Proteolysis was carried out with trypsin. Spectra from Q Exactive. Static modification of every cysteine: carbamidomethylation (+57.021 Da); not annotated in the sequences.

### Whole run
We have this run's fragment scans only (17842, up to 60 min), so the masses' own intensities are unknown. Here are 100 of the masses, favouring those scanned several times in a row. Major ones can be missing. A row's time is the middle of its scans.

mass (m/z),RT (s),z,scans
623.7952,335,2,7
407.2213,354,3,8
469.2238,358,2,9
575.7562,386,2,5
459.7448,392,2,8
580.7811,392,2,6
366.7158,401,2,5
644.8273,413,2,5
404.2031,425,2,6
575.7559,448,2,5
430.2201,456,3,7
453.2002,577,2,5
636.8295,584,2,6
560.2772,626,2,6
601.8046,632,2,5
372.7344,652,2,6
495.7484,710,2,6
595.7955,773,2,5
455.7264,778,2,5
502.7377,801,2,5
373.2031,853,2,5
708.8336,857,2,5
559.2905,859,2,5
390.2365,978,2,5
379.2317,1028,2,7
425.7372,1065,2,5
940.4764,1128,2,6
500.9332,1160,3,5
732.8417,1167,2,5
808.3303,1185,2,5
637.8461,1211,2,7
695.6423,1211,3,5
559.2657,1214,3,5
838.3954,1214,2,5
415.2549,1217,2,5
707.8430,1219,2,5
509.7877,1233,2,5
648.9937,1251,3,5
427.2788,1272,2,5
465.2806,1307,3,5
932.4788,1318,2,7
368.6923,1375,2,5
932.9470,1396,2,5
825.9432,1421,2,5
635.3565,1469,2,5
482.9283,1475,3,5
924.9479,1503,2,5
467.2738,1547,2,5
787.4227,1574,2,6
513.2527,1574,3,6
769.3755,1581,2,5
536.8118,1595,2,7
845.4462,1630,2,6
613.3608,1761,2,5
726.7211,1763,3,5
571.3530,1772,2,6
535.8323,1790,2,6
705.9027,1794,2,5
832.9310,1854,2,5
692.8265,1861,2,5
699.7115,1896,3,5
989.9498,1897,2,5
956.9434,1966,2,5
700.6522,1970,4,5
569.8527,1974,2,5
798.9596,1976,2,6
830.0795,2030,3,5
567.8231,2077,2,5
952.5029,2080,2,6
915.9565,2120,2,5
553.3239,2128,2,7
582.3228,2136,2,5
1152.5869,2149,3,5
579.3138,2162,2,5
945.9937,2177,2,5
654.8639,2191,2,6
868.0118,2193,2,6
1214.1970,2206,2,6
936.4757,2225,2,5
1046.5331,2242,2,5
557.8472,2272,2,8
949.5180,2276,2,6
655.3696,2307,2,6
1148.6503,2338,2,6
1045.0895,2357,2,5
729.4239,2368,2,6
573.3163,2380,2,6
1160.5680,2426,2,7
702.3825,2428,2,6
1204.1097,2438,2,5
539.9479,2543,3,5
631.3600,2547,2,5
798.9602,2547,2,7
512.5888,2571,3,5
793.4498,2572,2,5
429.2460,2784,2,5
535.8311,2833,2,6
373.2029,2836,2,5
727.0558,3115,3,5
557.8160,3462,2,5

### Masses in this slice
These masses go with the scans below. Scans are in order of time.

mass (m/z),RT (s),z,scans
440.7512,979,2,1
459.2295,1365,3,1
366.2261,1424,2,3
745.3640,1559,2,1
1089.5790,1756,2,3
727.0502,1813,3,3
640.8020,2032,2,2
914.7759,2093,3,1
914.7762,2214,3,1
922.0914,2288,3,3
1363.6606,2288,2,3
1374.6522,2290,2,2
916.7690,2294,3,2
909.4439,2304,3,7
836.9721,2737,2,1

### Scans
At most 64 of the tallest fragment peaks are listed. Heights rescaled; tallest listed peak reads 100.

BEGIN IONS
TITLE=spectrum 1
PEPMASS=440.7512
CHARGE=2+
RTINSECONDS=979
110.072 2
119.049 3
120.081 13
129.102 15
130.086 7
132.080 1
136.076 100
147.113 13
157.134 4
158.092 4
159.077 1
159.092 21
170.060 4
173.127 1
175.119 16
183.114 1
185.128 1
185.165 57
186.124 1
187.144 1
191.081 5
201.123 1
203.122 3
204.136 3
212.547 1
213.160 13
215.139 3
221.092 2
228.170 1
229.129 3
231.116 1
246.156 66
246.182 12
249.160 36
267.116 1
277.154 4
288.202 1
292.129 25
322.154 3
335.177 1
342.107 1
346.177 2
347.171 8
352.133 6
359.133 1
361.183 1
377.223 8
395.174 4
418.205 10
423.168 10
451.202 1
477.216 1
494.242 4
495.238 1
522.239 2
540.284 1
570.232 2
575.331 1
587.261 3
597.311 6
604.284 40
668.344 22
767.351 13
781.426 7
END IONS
Hits:
* VLAGYMVK, 99%
Ion assignments: {"129.102": "y1-H2O", "130.086": "y1-NH3", "136.076": "Y immonium", "147.113": "y1", "157.134": "internal-LA-CO", "185.128": "internal-LA", "185.165": "a2", "203.122": "internal-MV-CO", "213.160": "b2", "221.092": "internal-GY", "228.170": "y2-H2O", "231.116": "internal-MV", "246.182": "y2", "292.129": "internal-AGY", "352.133": "internal-GYM", "377.223": "y3", "423.168": "internal-AGYM", "451.202": "internal-GYMV", "540.284": "y4", "597.311": "y5", "668.344": "y6", "781.426": "y7"}

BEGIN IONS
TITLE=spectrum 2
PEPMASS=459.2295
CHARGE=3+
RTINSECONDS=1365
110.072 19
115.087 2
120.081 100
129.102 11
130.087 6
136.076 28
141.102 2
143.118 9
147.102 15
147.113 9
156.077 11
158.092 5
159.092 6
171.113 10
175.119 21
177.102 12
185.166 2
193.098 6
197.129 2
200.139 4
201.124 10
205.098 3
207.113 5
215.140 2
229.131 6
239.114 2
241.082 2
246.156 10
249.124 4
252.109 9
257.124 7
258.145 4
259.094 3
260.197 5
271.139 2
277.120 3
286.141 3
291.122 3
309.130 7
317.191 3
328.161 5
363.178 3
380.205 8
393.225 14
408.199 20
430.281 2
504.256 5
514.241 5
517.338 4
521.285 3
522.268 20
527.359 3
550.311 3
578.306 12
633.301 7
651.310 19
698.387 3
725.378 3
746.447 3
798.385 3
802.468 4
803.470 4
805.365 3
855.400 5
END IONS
Hits:
* HNGVLGFEEFAR, 99%
Ion assignments: {"110.072": "H immonium", "120.081": "F immonium", "158.092": "y1-NH3", "175.119": "y1", "177.102": "internal-GF-CO", "205.098": "internal-GF", "229.131": "y2-NH3", "241.082": "internal-EE-H2O", "246.156": "y2", "249.124": "internal-FE-CO", "252.109": "b2", "259.094": "internal-EE", "271.139": "internal-NGV", "277.120": "internal-FE", "291.122": "b3-H2O", "309.130": "b3", "380.205": "a4", "393.225": "y3", "408.199": "b4", "504.256": "b5-NH3", "521.285": "b5", "522.268": "y4", "550.311": "a6", "578.306": "b6", "633.301": "y5-H2O", "651.310": "y5", "725.378": "b7", "798.385": "y6", "855.400": "y7"}
Another precursor seems to contribute: LGSFWATH (2+), giving y1 156.077, b2 171.113, y2 257.124, b3 258.145, y3 328.161, y4 514.241, y7 805.365

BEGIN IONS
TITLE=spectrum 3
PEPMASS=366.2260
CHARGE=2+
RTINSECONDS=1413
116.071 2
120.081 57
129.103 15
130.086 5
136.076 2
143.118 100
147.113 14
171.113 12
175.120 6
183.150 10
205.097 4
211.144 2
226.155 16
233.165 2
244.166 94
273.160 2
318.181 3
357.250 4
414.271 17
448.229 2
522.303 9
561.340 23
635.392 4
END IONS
Hits:
* GLFGLPK, 99%
Ion assignments: {"120.081": "F immonium", "129.103": "y1-H2O", "130.086": "y1-NH3", "143.118": "a2", "147.113": "y1", "171.113": "b2", "183.150": "internal-LP-CO", "205.097": "internal-FG", "211.144": "internal-LP", "226.155": "y2-H2O", "244.166": "y2", "318.181": "b3", "357.250": "y3", "414.271": "y4", "561.340": "y5"}

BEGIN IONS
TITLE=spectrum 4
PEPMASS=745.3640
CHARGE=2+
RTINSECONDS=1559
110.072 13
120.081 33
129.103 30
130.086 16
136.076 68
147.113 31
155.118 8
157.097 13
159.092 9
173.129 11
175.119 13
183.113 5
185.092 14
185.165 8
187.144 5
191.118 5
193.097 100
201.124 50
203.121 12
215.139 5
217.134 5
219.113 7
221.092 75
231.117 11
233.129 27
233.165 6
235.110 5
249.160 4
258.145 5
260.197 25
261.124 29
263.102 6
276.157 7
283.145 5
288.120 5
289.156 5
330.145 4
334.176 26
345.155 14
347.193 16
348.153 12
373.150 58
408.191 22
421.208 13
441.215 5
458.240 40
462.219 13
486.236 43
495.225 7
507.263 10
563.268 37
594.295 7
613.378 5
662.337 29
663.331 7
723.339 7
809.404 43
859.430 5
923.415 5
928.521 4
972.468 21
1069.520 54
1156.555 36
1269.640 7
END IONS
Hits:
* GYISPYFVTDAEK, 99%
Ion assignments: {"120.081": "F immonium", "129.103": "y1-H2O", "130.086": "y1-NH3", "136.076": "Y immonium", "147.113": "y1", "157.097": "internal-SP-CO", "173.129": "internal-IS-CO", "183.113": "internal-IS-H2O", "185.092": "internal-SP", "193.097": "a2", "201.124": "internal-IS", "221.092": "b2", "233.129": "internal-PY-CO", "258.145": "y2-H2O", "261.124": "internal-PY", "276.157": "y2", "288.120": "internal-TDA", "330.145": "internal-SPY-H2O", "334.176": "b3", "347.193": "y3", "348.153": "internal-SPY", "408.191": "internal-PYF", "421.208": "b4", "462.219": "y4", "495.225": "internal-SPYF", "507.263": "internal-PYFV", "563.268": "y5", "662.337": "y6", "723.339": "internal-PYFVTD", "809.404": "y7", "972.468": "y8", "1069.520": "y9", "1156.555": "y10", "1269.640": "y11"}

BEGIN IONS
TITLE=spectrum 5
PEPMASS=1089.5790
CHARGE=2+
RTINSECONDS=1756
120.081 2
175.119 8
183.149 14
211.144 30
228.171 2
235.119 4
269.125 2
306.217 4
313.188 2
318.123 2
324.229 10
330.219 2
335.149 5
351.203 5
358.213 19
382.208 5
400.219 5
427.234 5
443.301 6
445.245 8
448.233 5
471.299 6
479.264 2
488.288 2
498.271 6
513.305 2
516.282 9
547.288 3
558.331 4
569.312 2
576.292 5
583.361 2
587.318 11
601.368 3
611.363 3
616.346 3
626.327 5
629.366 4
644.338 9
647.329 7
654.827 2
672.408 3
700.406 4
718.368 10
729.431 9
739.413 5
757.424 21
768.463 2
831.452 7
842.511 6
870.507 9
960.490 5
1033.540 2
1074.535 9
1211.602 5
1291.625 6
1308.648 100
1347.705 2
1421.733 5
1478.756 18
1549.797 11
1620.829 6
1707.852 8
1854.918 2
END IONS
Hits:
* IPLFSAAGLPHNEIAAQICR, 99%
Ion assignments: {"120.081": "F immonium", "175.119": "y1", "183.149": "a2", "211.144": "b2", "235.119": "internal-PH", "306.217": "b3-H2O", "313.188": "internal-AQI", "318.123": "y2-NH3", "324.229": "b3", "335.149": "y2", "358.213": "internal-PLF", "443.301": "a4", "445.245": "internal-PLFS", "448.233": "y3", "471.299": "b4", "516.282": "internal-PLFSA", "558.331": "b5", "576.292": "y4", "587.318": "internal-PLFSAA", "601.368": "a6", "629.366": "b6", "647.329": "y5", "654.827": "y11 2+", "672.408": "a7", "700.406": "b7", "718.368": "y6", "729.431": "a8", "739.413": "b8-H2O", "757.424": "b8", "831.452": "y7", "842.511": "a9", "870.507": "b9", "960.490": "y8", "1074.535": "y9", "1211.602": "y10", "1291.625": "y11-NH3", "1308.648": "y11", "1347.705": "b13", "1421.733": "y12", "1478.756": "y13", "1549.797": "y14", "1620.829": "y15", "1707.852": "y16", "1854.918": "y17"}

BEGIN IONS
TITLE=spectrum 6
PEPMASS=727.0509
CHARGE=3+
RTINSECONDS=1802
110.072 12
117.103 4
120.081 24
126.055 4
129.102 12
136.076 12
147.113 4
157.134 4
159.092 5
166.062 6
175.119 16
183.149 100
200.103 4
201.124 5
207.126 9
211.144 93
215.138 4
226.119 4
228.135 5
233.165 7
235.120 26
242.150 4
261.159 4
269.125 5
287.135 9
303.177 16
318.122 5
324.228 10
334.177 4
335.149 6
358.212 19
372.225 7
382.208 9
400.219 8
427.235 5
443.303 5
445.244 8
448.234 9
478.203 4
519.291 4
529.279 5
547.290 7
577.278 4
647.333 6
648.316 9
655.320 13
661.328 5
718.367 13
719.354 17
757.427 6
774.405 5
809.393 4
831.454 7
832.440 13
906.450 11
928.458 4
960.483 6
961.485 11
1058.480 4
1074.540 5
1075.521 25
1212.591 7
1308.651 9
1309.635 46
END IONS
Relative to scan 5, the neutral mass is about 0.99 Da heavier. Recurring here: scan 5's b2, b3, b8, y1, y2 and y3. Moved by the same mass: that scan's y4 to 577.278, y5 to 648.316, y6 to 719.354, y7 to 832.440, y8 to 961.485.
Hits:
* IPLFSAAGLPHNEIAAQ[Deamidated]ICR, 98%
Ion assignments: {"110.072": "H immonium", "120.081": "F immonium", "175.119": "y1", "183.149": "a2", "200.103": "internal-AAG", "207.126": "internal-PH-CO", "211.144": "b2", "233.165": "internal-LF-CO", "235.120": "internal-PH", "242.150": "internal-AGL", "261.159": "internal-LF", "287.135": "internal-SAAG", "318.122": "y2-NH3", "324.228": "b3", "335.149": "y2", "358.212": "internal-PLF", "445.244": "internal-PLFS", "448.234": "y3", "478.203": "internal-PHNE", "577.278": "y4", "648.316": "y5", "655.320": "y11 2+", "719.354": "y6", "757.427": "b8", "832.440": "y7", "928.458": "y17 2+", "961.485": "y8", "1058.480": "y9-NH3", "1075.521": "y9", "1212.591": "y10", "1309.635": "y11"}

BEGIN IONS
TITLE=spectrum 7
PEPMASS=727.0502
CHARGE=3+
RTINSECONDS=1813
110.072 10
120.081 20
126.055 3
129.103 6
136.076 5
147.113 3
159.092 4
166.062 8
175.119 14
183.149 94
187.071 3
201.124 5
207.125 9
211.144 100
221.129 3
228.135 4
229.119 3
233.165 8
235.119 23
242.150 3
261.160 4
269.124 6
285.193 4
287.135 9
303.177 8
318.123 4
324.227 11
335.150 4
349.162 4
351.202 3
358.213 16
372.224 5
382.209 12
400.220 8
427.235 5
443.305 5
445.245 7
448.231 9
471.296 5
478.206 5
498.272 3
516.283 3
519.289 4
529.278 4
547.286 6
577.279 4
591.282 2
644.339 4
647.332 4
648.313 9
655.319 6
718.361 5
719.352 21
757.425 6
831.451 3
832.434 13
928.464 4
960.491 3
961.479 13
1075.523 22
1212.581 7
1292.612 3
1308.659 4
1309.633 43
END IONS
Same precursor as scan 6 and at about the same time. Recurring here: that scan's y6, y7, y8, y9, y10, y11, y11 2+ and y17 2+.
Hits:
* IPLFSAAGLPHNEIAAQ[Deamidated]ICR, 99%
Ion assignments: {"110.072": "H immonium", "120.081": "F immonium", "175.119": "y1", "183.149": "a2", "207.125": "internal-PH-CO", "211.144": "b2", "233.165": "internal-LF-CO", "235.119": "internal-PH", "242.150": "internal-AGL", "261.160": "internal-LF", "287.135": "internal-SAAG", "318.123": "y2-NH3", "324.227": "b3", "335.150": "y2", "349.162": "internal-PHN", "358.213": "internal-PLF", "443.305": "a4", "445.245": "internal-PLFS", "448.231": "y3", "471.296": "b4", "478.206": "internal-PHNE", "516.283": "internal-PLFSA", "577.279": "y4", "648.313": "y5", "655.319": "y11 2+", "719.352": "y6", "757.425": "b8", "832.434": "y7", "928.464": "y17 2+", "961.479": "y8", "1075.523": "y9", "1212.581": "y10", "1292.612": "y11-NH3", "1309.633": "y11"}

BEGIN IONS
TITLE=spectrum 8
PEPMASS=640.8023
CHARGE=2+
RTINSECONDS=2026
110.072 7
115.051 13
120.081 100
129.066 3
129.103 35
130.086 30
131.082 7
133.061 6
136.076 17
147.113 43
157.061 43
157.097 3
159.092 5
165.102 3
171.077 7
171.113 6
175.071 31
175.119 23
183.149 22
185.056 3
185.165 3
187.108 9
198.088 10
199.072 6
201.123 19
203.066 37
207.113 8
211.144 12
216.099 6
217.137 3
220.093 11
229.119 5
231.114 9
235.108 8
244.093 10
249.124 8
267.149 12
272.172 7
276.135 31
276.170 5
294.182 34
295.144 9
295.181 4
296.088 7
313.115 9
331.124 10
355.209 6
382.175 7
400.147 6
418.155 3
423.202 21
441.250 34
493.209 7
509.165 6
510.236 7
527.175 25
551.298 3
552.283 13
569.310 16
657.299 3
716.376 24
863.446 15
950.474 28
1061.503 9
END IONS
Hits:
* SDQSFFQFFK, 99%
Ion assignments: {"120.081": "F immonium", "129.103": "y1-H2O", "130.086": "y1-NH3", "147.113": "y1", "175.071": "a2", "185.056": "b2-H2O", "198.088": "internal-QS-H2O", "203.066": "b2", "207.113": "internal-SF-CO", "216.099": "internal-QS", "235.108": "internal-SF", "244.093": "internal-DQ", "267.149": "internal-FF-CO", "276.135": "internal-FQ", "276.170": "y2-H2O", "294.182": "y2", "295.144": "internal-FF", "313.115": "b3-H2O", "331.124": "b3", "382.175": "internal-SFF", "400.147": "b4-H2O", "418.155": "b4", "423.202": "internal-FFQ", "441.250": "y3", "510.236": "internal-QSFF", "551.298": "y4-H2O", "552.283": "y4-NH3", "569.310": "y4", "716.376": "y5", "863.446": "y6", "950.474": "y7", "1061.503": "y8-NH3"}

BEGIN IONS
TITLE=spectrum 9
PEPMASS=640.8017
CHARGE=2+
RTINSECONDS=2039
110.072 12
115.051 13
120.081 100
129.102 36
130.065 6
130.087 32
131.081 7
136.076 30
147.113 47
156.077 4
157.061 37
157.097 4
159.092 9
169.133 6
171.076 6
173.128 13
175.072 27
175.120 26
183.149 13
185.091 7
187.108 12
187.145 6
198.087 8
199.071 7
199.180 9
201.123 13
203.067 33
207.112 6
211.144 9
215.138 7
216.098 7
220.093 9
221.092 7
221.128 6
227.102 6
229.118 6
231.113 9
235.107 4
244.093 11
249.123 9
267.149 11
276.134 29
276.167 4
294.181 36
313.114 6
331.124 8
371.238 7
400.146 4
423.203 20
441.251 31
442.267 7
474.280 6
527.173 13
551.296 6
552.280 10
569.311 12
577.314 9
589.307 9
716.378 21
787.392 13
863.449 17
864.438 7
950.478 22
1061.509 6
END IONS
The same precursor as scan 8 and at about the same time. Recurring here: scan 8's b3, y1, y2, y3, y4, y5, y6 and y7.
Hits:
* SDQSFFQFFK, 99%
Ion assignments: {"120.081": "F immonium", "129.102": "y1-H2O", "130.087": "y1-NH3", "147.113": "y1", "175.072": "a2", "198.087": "internal-QS-H2O", "203.067": "b2", "207.112": "internal-SF-CO", "216.098": "internal-QS", "235.107": "internal-SF", "244.093": "internal-DQ", "276.134": "internal-FQ", "294.181": "y2", "313.114": "b3-H2O", "331.124": "b3", "400.146": "b4-H2O", "423.203": "internal-FFQ", "441.251": "y3", "551.296": "y4-H2O", "552.280": "y4-NH3", "569.311": "y4", "716.378": "y5", "863.449": "y6", "950.478": "y7", "1061.509": "y8-NH3"}

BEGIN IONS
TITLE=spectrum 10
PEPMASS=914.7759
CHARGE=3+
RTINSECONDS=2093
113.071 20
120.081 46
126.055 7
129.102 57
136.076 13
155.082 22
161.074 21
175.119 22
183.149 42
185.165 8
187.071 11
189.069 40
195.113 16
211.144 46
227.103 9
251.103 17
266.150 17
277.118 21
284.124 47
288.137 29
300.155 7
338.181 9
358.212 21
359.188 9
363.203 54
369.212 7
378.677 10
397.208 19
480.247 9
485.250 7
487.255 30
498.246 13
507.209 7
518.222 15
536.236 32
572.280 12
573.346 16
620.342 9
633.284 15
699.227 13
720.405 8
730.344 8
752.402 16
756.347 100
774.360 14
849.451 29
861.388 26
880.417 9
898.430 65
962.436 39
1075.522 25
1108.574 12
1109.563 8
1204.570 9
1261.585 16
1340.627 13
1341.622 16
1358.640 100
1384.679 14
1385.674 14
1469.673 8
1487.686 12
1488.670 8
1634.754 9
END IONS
Hits:
* DYKEPPPAPLFEPGELTSW[Oxidation]SFYR, 90%
Ion assignments: {"120.081": "F immonium", "136.076": "Y immonium", "155.082": "internal-PG", "175.119": "y1", "183.149": "internal-PL-CO", "187.071": "internal-GE", "195.113": "internal-PP", "211.144": "internal-PL", "227.103": "internal-EP", "251.103": "a2", "266.150": "internal-PPA", "277.118": "internal-FE", "284.124": "internal-EPG", "300.155": "internal-GEL", "338.181": "y2", "358.212": "internal-PLF", "363.203": "internal-PPPA", "378.677": "y5-H2O 2+", "397.208": "internal-PGEL", "485.250": "y3", "487.255": "internal-PLFE", "498.246": "b9 2+", "518.222": "b4-H2O", "536.236": "b4", "572.280": "y4", "633.284": "b5", "730.344": "b6", "756.347": "y5-H2O", "774.360": "y5", "861.388": "y6", "880.417": "b8-H2O", "898.430": "b8", "962.436": "y7", "1075.522": "y8", "1108.574": "b10", "1204.570": "y9", "1261.585": "y10", "1340.627": "y11-H2O", "1341.622": "y11-NH3", "1358.640": "y11", "1384.679": "b12", "1385.674": "b12 isotope", "1469.673": "y12-H2O", "1487.686": "y12", "1634.754": "y13"}

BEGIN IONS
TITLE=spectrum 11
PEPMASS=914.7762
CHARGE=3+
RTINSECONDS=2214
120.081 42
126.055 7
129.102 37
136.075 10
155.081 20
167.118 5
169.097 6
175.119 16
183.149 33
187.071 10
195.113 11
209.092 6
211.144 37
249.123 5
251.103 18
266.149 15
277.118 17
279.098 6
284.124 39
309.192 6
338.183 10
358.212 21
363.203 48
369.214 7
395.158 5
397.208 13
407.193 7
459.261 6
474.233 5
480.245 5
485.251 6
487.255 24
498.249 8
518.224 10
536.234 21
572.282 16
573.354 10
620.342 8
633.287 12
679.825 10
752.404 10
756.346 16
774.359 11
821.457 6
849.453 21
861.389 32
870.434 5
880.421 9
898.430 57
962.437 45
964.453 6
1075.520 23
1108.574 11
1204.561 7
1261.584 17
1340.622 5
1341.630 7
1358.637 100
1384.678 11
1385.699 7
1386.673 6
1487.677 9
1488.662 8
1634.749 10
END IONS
Same precursor as scan 10, but 2 min later. The peaks in common include that scan's y6, y7, y8, y9, y10, y11, y12 and y13.
Hits:
* DYKEPPPAPLFEPGELTSW[Oxidation]SFYR, 90%
Ion assignments: {"120.081": "F immonium", "136.075": "Y immonium", "155.081": "internal-PG", "167.118": "internal-PP-CO", "169.097": "internal-PA", "175.119": "y1", "183.149": "internal-PL-CO", "187.071": "internal-GE", "195.113": "internal-PP", "211.144": "internal-PL", "249.123": "internal-FE-CO", "251.103": "a2", "266.149": "internal-PPA", "277.118": "internal-FE", "279.098": "b2", "284.124": "internal-EPG", "338.183": "y2", "358.212": "internal-PLF", "363.203": "internal-PPPA", "397.208": "internal-PGEL", "407.193": "b3", "485.251": "y3", "487.255": "internal-PLFE", "498.249": "b9 2+", "518.224": "b4-H2O", "536.234": "b4", "572.282": "y4", "633.287": "b5", "679.825": "y11 2+", "756.346": "y5-H2O", "774.359": "y5", "861.389": "y6", "870.434": "a8", "880.421": "b8-H2O", "898.430": "b8", "962.437": "y7", "1075.520": "y8", "1108.574": "b10", "1204.561": "y9", "1261.584": "y10", "1340.622": "y11-H2O", "1341.630": "y11-H2O isotope", "1358.637": "y11", "1384.678": "b12", "1487.677": "y12", "1634.749": "y13"}

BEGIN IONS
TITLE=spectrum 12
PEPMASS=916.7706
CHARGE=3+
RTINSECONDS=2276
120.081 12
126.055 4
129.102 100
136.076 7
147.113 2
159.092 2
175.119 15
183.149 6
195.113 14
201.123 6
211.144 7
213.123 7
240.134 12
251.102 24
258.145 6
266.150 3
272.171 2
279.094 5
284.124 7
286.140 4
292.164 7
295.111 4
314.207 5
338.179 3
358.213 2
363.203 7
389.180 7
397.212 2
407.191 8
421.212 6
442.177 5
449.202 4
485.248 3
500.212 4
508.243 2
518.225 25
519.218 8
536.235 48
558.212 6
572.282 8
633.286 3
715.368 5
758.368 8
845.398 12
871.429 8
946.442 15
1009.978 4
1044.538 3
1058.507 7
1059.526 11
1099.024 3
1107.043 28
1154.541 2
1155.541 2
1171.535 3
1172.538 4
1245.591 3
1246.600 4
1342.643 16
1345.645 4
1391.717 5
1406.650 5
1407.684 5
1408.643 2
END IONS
Against scan 11, this peptide measures about 5.98 Da heavier. Recurring here: scan 11's b2, b3, b4, b5, y1, y2, y3 and y4.
Hits:
* DYKEPPPAPLFEPGELTSWSFYR + a sodium ion in place of a proton (+21.982 Da) (site open), 90%
Ion assignments: {"120.081": "F immonium", "136.076": "Y immonium", "159.092": "W immonium", "175.119": "y1", "183.149": "internal-PL-CO", "195.113": "internal-PP", "211.144": "internal-PL", "240.134": "internal-KE-H2O", "251.102": "a2", "258.145": "internal-KE", "266.150": "internal-PPA", "279.094": "b2", "284.124": "internal-PGE", "292.164": "internal-YK", "338.179": "y2", "358.213": "internal-PLF", "363.203": "internal-PPPA", "389.180": "b3-H2O", "407.191": "b3", "485.248": "y3", "508.243": "a4", "518.225": "b4-H2O", "519.218": "b4-NH3", "536.235": "b4", "572.282": "y4", "633.286": "b5", "758.368": "y5", "845.398": "y6", "946.442": "y7", "1009.978": "y17 2+", "1058.507": "y18 2+", "1059.526": "y8", "1107.043": "y19 2+", "1171.535": "y9-NH3", "1172.538": "y9-NH3 isotope", "1245.591": "y10", "1246.600": "y10 isotope", "1342.643": "y11", "1406.650": "b12"}

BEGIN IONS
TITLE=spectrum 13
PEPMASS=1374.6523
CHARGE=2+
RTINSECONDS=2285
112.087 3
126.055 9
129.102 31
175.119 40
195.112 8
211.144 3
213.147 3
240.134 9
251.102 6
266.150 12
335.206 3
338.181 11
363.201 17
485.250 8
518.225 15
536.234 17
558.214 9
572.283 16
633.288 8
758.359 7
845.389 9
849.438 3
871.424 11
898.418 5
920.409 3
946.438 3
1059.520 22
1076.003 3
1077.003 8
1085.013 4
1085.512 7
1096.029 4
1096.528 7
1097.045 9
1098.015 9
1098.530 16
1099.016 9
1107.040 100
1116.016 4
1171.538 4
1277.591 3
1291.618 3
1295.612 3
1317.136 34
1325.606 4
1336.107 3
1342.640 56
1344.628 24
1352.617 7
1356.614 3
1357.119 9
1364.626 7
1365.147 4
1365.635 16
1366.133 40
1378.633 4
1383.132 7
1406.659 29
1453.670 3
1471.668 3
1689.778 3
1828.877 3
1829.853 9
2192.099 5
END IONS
The same neutral mass as scan 12, at another charge and at about the same time. A modification may sit on another residue here, which would move the fragments between the two sites. Recurring here: that scan's y2, y3, y4, y5, y6, y7, y8 and y11.
Hits:
* DYKEPPPAPLFEPGELTSWSFYR, carrying a sodium ion in place of a proton (+21.982 Da) at an undetermined site, 90%
Ion assignments: {"112.087": "R-NH3 immonium", "175.119": "y1", "195.112": "internal-PP", "211.144": "internal-PL", "251.102": "a2", "266.150": "internal-PPA", "338.181": "y2", "363.201": "internal-PPPA", "485.250": "y3", "558.214": "b4", "572.283": "y4", "758.359": "y5", "845.389": "y6", "920.409": "b8", "946.438": "y7", "1059.520": "y8", "1096.029": "y19 2+", "1096.528": "y19 2+ isotope", "1171.538": "y20 2+", "1317.136": "y22 2+", "1325.606": "y11-NH3", "1342.640": "y11", "1365.635": "precursor-H2O 2+", "1366.133": "precursor-NH3 2+", "1406.659": "b12", "1453.670": "y12-H2O", "1471.668": "y12", "1689.778": "b15", "1828.877": "y15"}

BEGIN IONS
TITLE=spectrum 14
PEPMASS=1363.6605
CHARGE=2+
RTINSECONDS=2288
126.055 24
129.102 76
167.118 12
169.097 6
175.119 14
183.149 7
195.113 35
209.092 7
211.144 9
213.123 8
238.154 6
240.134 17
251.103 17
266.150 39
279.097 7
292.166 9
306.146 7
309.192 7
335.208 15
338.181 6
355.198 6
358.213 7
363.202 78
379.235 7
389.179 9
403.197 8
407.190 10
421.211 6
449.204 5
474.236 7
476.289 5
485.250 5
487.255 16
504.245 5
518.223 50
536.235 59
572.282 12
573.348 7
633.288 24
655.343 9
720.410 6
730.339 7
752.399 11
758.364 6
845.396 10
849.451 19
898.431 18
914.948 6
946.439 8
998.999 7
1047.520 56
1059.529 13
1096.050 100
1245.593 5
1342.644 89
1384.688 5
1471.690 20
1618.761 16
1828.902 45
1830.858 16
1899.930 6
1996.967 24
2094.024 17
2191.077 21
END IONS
Compared with scan 10, the neutral mass is about 16.00 Da lighter. Shared peaks include scan 10's b5, b6, b8, b12, y1, y2, y3 and y4. Moved by the same mass: scan 10's y5 to 758.364, y6 to 845.396, y7 to 946.439, y8 to 1059.529, y10 to 1245.593.
Hits:
* DYKEPPPAPLFEPGELTSWSFYR, 99%
Ion assignments: {"167.118": "internal-PP-CO", "169.097": "internal-PA", "175.119": "y1", "183.149": "internal-PL-CO", "195.113": "internal-PP", "211.144": "internal-PL", "251.103": "a2", "266.150": "internal-PPA", "279.097": "b2", "292.166": "internal-YK", "338.181": "y2", "355.198": "internal-KEP", "358.213": "internal-PLF", "363.202": "internal-PPPA", "379.235": "internal-PAPL", "389.179": "b3-H2O", "403.197": "internal-YKE-H2O", "407.190": "b3", "421.211": "internal-YKE", "476.289": "internal-PPAPL", "485.250": "y3", "487.255": "internal-PLFE", "518.223": "b4-H2O", "536.235": "b4", "572.282": "y4", "633.288": "b5", "655.343": "internal-PAPLFE", "730.339": "b6", "758.364": "y5", "845.396": "y6", "898.431": "b8", "914.948": "y15 2+", "946.439": "y7", "998.999": "y17 2+", "1047.520": "y18 2+", "1059.529": "y8", "1096.050": "y19 2+", "1245.593": "y10", "1342.644": "y11", "1384.688": "b12", "1471.690": "y12", "1618.761": "y13", "1828.902": "y15", "1899.930": "y16", "1996.967": "y17", "2094.024": "y18", "2191.077": "y19"}

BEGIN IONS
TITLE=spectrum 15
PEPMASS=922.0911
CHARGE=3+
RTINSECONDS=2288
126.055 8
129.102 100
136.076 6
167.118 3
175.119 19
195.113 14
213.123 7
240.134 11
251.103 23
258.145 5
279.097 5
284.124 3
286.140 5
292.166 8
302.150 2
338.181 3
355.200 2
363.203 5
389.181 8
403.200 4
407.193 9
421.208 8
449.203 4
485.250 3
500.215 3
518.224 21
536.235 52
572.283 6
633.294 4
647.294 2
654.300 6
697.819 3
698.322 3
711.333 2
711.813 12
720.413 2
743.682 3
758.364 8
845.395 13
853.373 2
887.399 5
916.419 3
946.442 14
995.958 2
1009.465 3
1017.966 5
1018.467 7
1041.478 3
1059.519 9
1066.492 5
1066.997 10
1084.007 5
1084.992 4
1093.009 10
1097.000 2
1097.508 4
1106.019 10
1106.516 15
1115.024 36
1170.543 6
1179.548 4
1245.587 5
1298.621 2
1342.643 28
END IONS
Against scan 14, the neutral mass is about 37.95 Da heavier. The peaks in common include scan 14's y3, y4, y5, y6, y7, y8, y10 and y11. Moved by the same mass, divided by the ion's charge: scan 14's y17 2+ to 1017.966, y18 2+ to 1066.492, y19 2+ to 1115.024.
Hits:
* DYKEPPPAPLFEPGELTSWSFYR with a calcium ion in place of two protons (+37.947 Da); the site is not settled, 90%
Ion assignments: {"136.076": "Y immonium", "167.118": "internal-PP-CO", "175.119": "y1", "195.113": "internal-PP", "240.134": "internal-KE-H2O", "251.103": "a2", "258.145": "internal-KE", "279.097": "b2", "284.124": "internal-PGE", "292.166": "internal-YK", "338.181": "y2", "355.200": "internal-KEP", "363.203": "internal-PPPA", "389.181": "b3-H2O", "403.200": "internal-YKE-H2O", "407.193": "b3", "421.208": "internal-YKE", "485.250": "y3", "518.224": "b4-H2O", "536.235": "b4", "572.283": "y4", "633.294": "b5", "711.813": "b12 2+", "758.364": "y5", "845.395": "y6", "853.373": "b15 2+", "916.419": "precursor-NH3 3+", "946.442": "y7", "1009.465": "y17-NH3 2+", "1017.966": "y17 2+", "1018.467": "y17 2+ isotope", "1059.519": "y8", "1066.492": "y18 2+", "1066.997": "y18 2+ isotope", "1097.000": "b19 2+", "1097.508": "b19 2+ isotope", "1106.019": "y19-H2O 2+", "1106.516": "y19-NH3 2+", "1115.024": "y19 2+", "1170.543": "y9-H2O", "1179.548": "y20 2+", "1245.587": "y10", "1342.643": "y11"}

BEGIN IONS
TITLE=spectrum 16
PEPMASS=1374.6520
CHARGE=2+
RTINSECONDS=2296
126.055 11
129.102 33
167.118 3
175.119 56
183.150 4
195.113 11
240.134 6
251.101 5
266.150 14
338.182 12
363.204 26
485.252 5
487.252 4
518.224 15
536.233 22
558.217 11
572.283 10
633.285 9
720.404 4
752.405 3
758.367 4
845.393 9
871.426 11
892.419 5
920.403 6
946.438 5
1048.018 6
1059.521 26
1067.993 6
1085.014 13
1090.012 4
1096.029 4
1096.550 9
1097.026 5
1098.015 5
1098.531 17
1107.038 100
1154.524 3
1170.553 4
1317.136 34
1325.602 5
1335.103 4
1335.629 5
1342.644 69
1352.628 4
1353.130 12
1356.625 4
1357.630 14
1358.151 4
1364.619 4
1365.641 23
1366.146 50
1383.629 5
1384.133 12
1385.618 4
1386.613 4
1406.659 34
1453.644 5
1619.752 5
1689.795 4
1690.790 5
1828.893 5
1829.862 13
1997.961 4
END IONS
Hits: not identified

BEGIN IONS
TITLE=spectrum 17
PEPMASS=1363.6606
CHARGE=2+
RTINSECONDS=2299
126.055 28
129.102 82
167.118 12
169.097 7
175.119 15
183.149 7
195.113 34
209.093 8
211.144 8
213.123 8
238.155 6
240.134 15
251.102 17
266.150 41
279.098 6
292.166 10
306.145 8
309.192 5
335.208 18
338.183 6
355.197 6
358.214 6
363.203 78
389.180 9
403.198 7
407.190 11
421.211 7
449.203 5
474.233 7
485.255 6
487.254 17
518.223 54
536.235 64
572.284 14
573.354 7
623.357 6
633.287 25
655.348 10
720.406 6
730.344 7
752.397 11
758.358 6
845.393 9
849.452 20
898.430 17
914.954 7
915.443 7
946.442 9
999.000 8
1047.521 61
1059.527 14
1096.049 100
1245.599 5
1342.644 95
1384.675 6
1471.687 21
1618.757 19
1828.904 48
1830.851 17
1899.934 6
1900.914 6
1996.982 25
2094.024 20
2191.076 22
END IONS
The same precursor as scan 14 and at about the same time. Recurring here: that scan's y15 2+, y16, y17, y17 2+, y18, y18 2+, y19 and y19 2+.
Hits:
* DYKEPPPAPLFEPGELTSWSFYR, 99%
Ion assignments: {"167.118": "internal-PP-CO", "169.097": "internal-PA", "175.119": "y1", "183.149": "internal-PL-CO", "195.113": "internal-PP", "211.144": "internal-PL", "251.102": "a2", "266.150": "internal-PPA", "279.098": "b2", "292.166": "internal-YK", "338.183": "y2", "355.197": "internal-KEP", "358.214": "internal-PLF", "363.203": "internal-PPPA", "389.180": "b3-H2O", "403.198": "internal-YKE-H2O", "407.190": "b3", "421.211": "internal-YKE", "485.255": "y3", "487.254": "internal-PLFE", "518.223": "b4-H2O", "536.235": "b4", "572.284": "y4", "623.357": "internal-PPAPLF", "633.287": "b5", "655.348": "internal-PAPLFE", "730.344": "b6", "758.358": "y5", "845.393": "y6", "898.430": "b8", "914.954": "y15 2+", "946.442": "y7", "999.000": "y17 2+", "1047.521": "y18 2+", "1059.527": "y8", "1096.049": "y19 2+", "1245.599": "y10", "1342.644": "y11", "1384.675": "b12", "1471.687": "y12", "1618.757": "y13", "1828.904": "y15", "1899.934": "y16", "1996.982": "y17", "2094.024": "y18", "2191.076": "y19"}

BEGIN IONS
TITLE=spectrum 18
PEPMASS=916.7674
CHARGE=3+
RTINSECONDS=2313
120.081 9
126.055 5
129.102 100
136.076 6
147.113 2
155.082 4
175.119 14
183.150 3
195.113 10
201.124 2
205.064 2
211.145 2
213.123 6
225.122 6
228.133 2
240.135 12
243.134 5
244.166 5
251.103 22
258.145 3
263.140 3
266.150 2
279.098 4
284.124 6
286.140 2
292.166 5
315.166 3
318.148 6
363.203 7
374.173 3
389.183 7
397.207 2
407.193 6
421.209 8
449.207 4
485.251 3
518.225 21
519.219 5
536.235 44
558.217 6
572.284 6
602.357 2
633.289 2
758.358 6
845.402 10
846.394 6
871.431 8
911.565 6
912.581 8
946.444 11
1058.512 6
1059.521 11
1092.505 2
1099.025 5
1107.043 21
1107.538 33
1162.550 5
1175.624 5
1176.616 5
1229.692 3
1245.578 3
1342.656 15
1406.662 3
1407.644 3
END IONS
The same precursor as scan 12. Recurring here: that scan's y4, y5, y6, y7, y8, y11, y18 2+ and y19 2+.
Hits:
* DYKEPPPAPLFEPGELTSWSFYR plus a sodium ion in place of a proton (+21.982 Da), site not determined, 90%
Ion assignments: {"120.081": "F immonium", "136.076": "Y immonium", "155.082": "internal-PG", "175.119": "y1", "183.150": "internal-PL-CO", "195.113": "internal-PP", "211.145": "internal-PL", "225.122": "internal-EL-H2O", "240.135": "internal-KE-H2O", "243.134": "internal-EL", "251.103": "a2", "258.145": "internal-KE", "266.150": "internal-PPA", "279.098": "b2", "284.124": "internal-PGE", "292.166": "internal-YK", "363.203": "internal-PPPA", "389.183": "b3-H2O", "397.207": "internal-PGEL", "407.193": "b3", "421.209": "internal-YKE", "485.251": "y3", "518.225": "b4-H2O", "536.235": "b4", "572.284": "y4", "633.289": "b5", "758.358": "y5", "845.402": "y6", "946.444": "y7", "1058.512": "y18 2+", "1059.521": "y8", "1107.043": "y19 2+", "1107.538": "y19 2+ isotope", "1162.550": "y20-H2O 2+", "1342.656": "y11", "1406.662": "b12"}

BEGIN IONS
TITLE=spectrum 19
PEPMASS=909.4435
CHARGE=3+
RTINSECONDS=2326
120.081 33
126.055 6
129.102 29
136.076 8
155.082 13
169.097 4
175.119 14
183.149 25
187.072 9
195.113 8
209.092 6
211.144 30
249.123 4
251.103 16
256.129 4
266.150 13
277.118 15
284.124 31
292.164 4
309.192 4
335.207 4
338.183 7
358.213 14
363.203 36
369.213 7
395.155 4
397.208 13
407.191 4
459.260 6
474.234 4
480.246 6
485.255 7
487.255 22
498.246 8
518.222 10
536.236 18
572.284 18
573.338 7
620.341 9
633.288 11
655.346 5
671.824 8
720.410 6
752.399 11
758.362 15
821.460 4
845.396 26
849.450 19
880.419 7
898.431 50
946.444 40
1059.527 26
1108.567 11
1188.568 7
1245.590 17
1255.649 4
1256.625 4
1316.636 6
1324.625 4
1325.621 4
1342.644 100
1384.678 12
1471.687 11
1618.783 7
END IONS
Same neutral mass as scan 17, at another charge and at about the same time. The peaks in common include scan 17's y4, y5, y6, y7, y8, y10, y11 and y12.
Hits:
* DYKEPPPAPLFEPGELTSWSFYR, 99%
Ion assignments: {"120.081": "F immonium", "136.076": "Y immonium", "155.082": "internal-PG", "169.097": "internal-PA", "175.119": "y1", "183.149": "internal-PL-CO", "187.072": "internal-GE", "195.113": "internal-PP", "211.144": "internal-PL", "249.123": "internal-FE-CO", "251.103": "a2", "266.150": "internal-PPA", "277.118": "internal-FE", "284.124": "internal-EPG", "292.164": "internal-YK", "338.183": "y2", "358.213": "internal-PLF", "363.203": "internal-PPPA", "397.208": "internal-PGEL", "407.191": "b3", "485.255": "y3", "487.255": "internal-PLFE", "498.246": "b9 2+", "518.222": "b4-H2O", "536.236": "b4", "572.284": "y4", "573.338": "internal-PPPAPL", "633.288": "b5", "655.346": "internal-PAPLFE", "671.824": "y11 2+", "758.362": "y5", "845.396": "y6", "880.419": "b8-H2O", "898.431": "b8", "946.444": "y7", "1059.527": "y8", "1108.567": "b10", "1188.568": "y9", "1245.590": "y10", "1324.625": "y11-H2O", "1325.621": "y11-NH3", "1342.644": "y11", "1384.678": "b12", "1471.687": "y12"}

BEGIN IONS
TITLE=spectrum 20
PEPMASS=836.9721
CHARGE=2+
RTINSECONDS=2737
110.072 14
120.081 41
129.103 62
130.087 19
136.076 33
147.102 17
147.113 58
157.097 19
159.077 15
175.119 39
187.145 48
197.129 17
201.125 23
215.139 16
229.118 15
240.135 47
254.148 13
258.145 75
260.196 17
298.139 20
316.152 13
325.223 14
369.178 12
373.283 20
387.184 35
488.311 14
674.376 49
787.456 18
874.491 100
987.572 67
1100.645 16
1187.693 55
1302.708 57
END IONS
Hits:
* VGTLDSLLSLADDLLK, 99%
Ion assignments: {"129.103": "a2", "130.087": "y1-NH3", "147.113": "y1", "157.097": "b2", "159.077": "internal-GT", "187.145": "internal-TL-CO", "197.129": "internal-TL-H2O", "201.125": "internal-SL", "215.139": "internal-TL", "229.118": "internal-LD", "240.135": "b3-H2O", "258.145": "b3", "260.196": "y2", "298.139": "internal-LDS-H2O", "316.152": "internal-LDS", "373.283": "y3", "488.311": "y4", "674.376": "y6", "787.456": "y7", "874.491": "y8", "987.572": "y9", "1100.645": "y10", "1187.693": "y11", "1302.708": "y12"}

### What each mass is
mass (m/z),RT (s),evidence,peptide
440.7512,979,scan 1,VLAGYMVK
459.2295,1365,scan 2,HNGVLGFEEFAR
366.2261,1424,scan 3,GLFGLPK
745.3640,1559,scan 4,GYISPYFVTDAEK
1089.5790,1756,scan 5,IPLFSAAGLPHNEIAAQICR
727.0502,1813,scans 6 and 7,IPLFSAAGLPHNEIAAQ[Deamidated]ICR
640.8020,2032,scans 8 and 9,SDQSFFQFFK
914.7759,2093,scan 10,DYKEPPPAPLFEPGELTSW[Oxidation]SFYR
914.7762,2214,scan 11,DYKEPPPAPLFEPGELTSW[Oxidation]SFYR
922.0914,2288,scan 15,DYKEPPPAPLFEPGELTSWSFYR with a calcium ion in place of two protons (+37.947 Da) (unlocalised)
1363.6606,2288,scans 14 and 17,DYKEPPPAPLFEPGELTSWSFYR
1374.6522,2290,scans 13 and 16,"DYKEPPPAPLFEPGELTSWSFYR plus a sodium ion in place of a proton (+21.982 Da), site not determined"
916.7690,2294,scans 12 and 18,DYKEPPPAPLFEPGELTSWSFYR with a sodium ion in place of a proton (+21.982 Da); the site is not settled
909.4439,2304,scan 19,DYKEPPPAPLFEPGELTSWSFYR
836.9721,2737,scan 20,VGTLDSLLSLADDLLK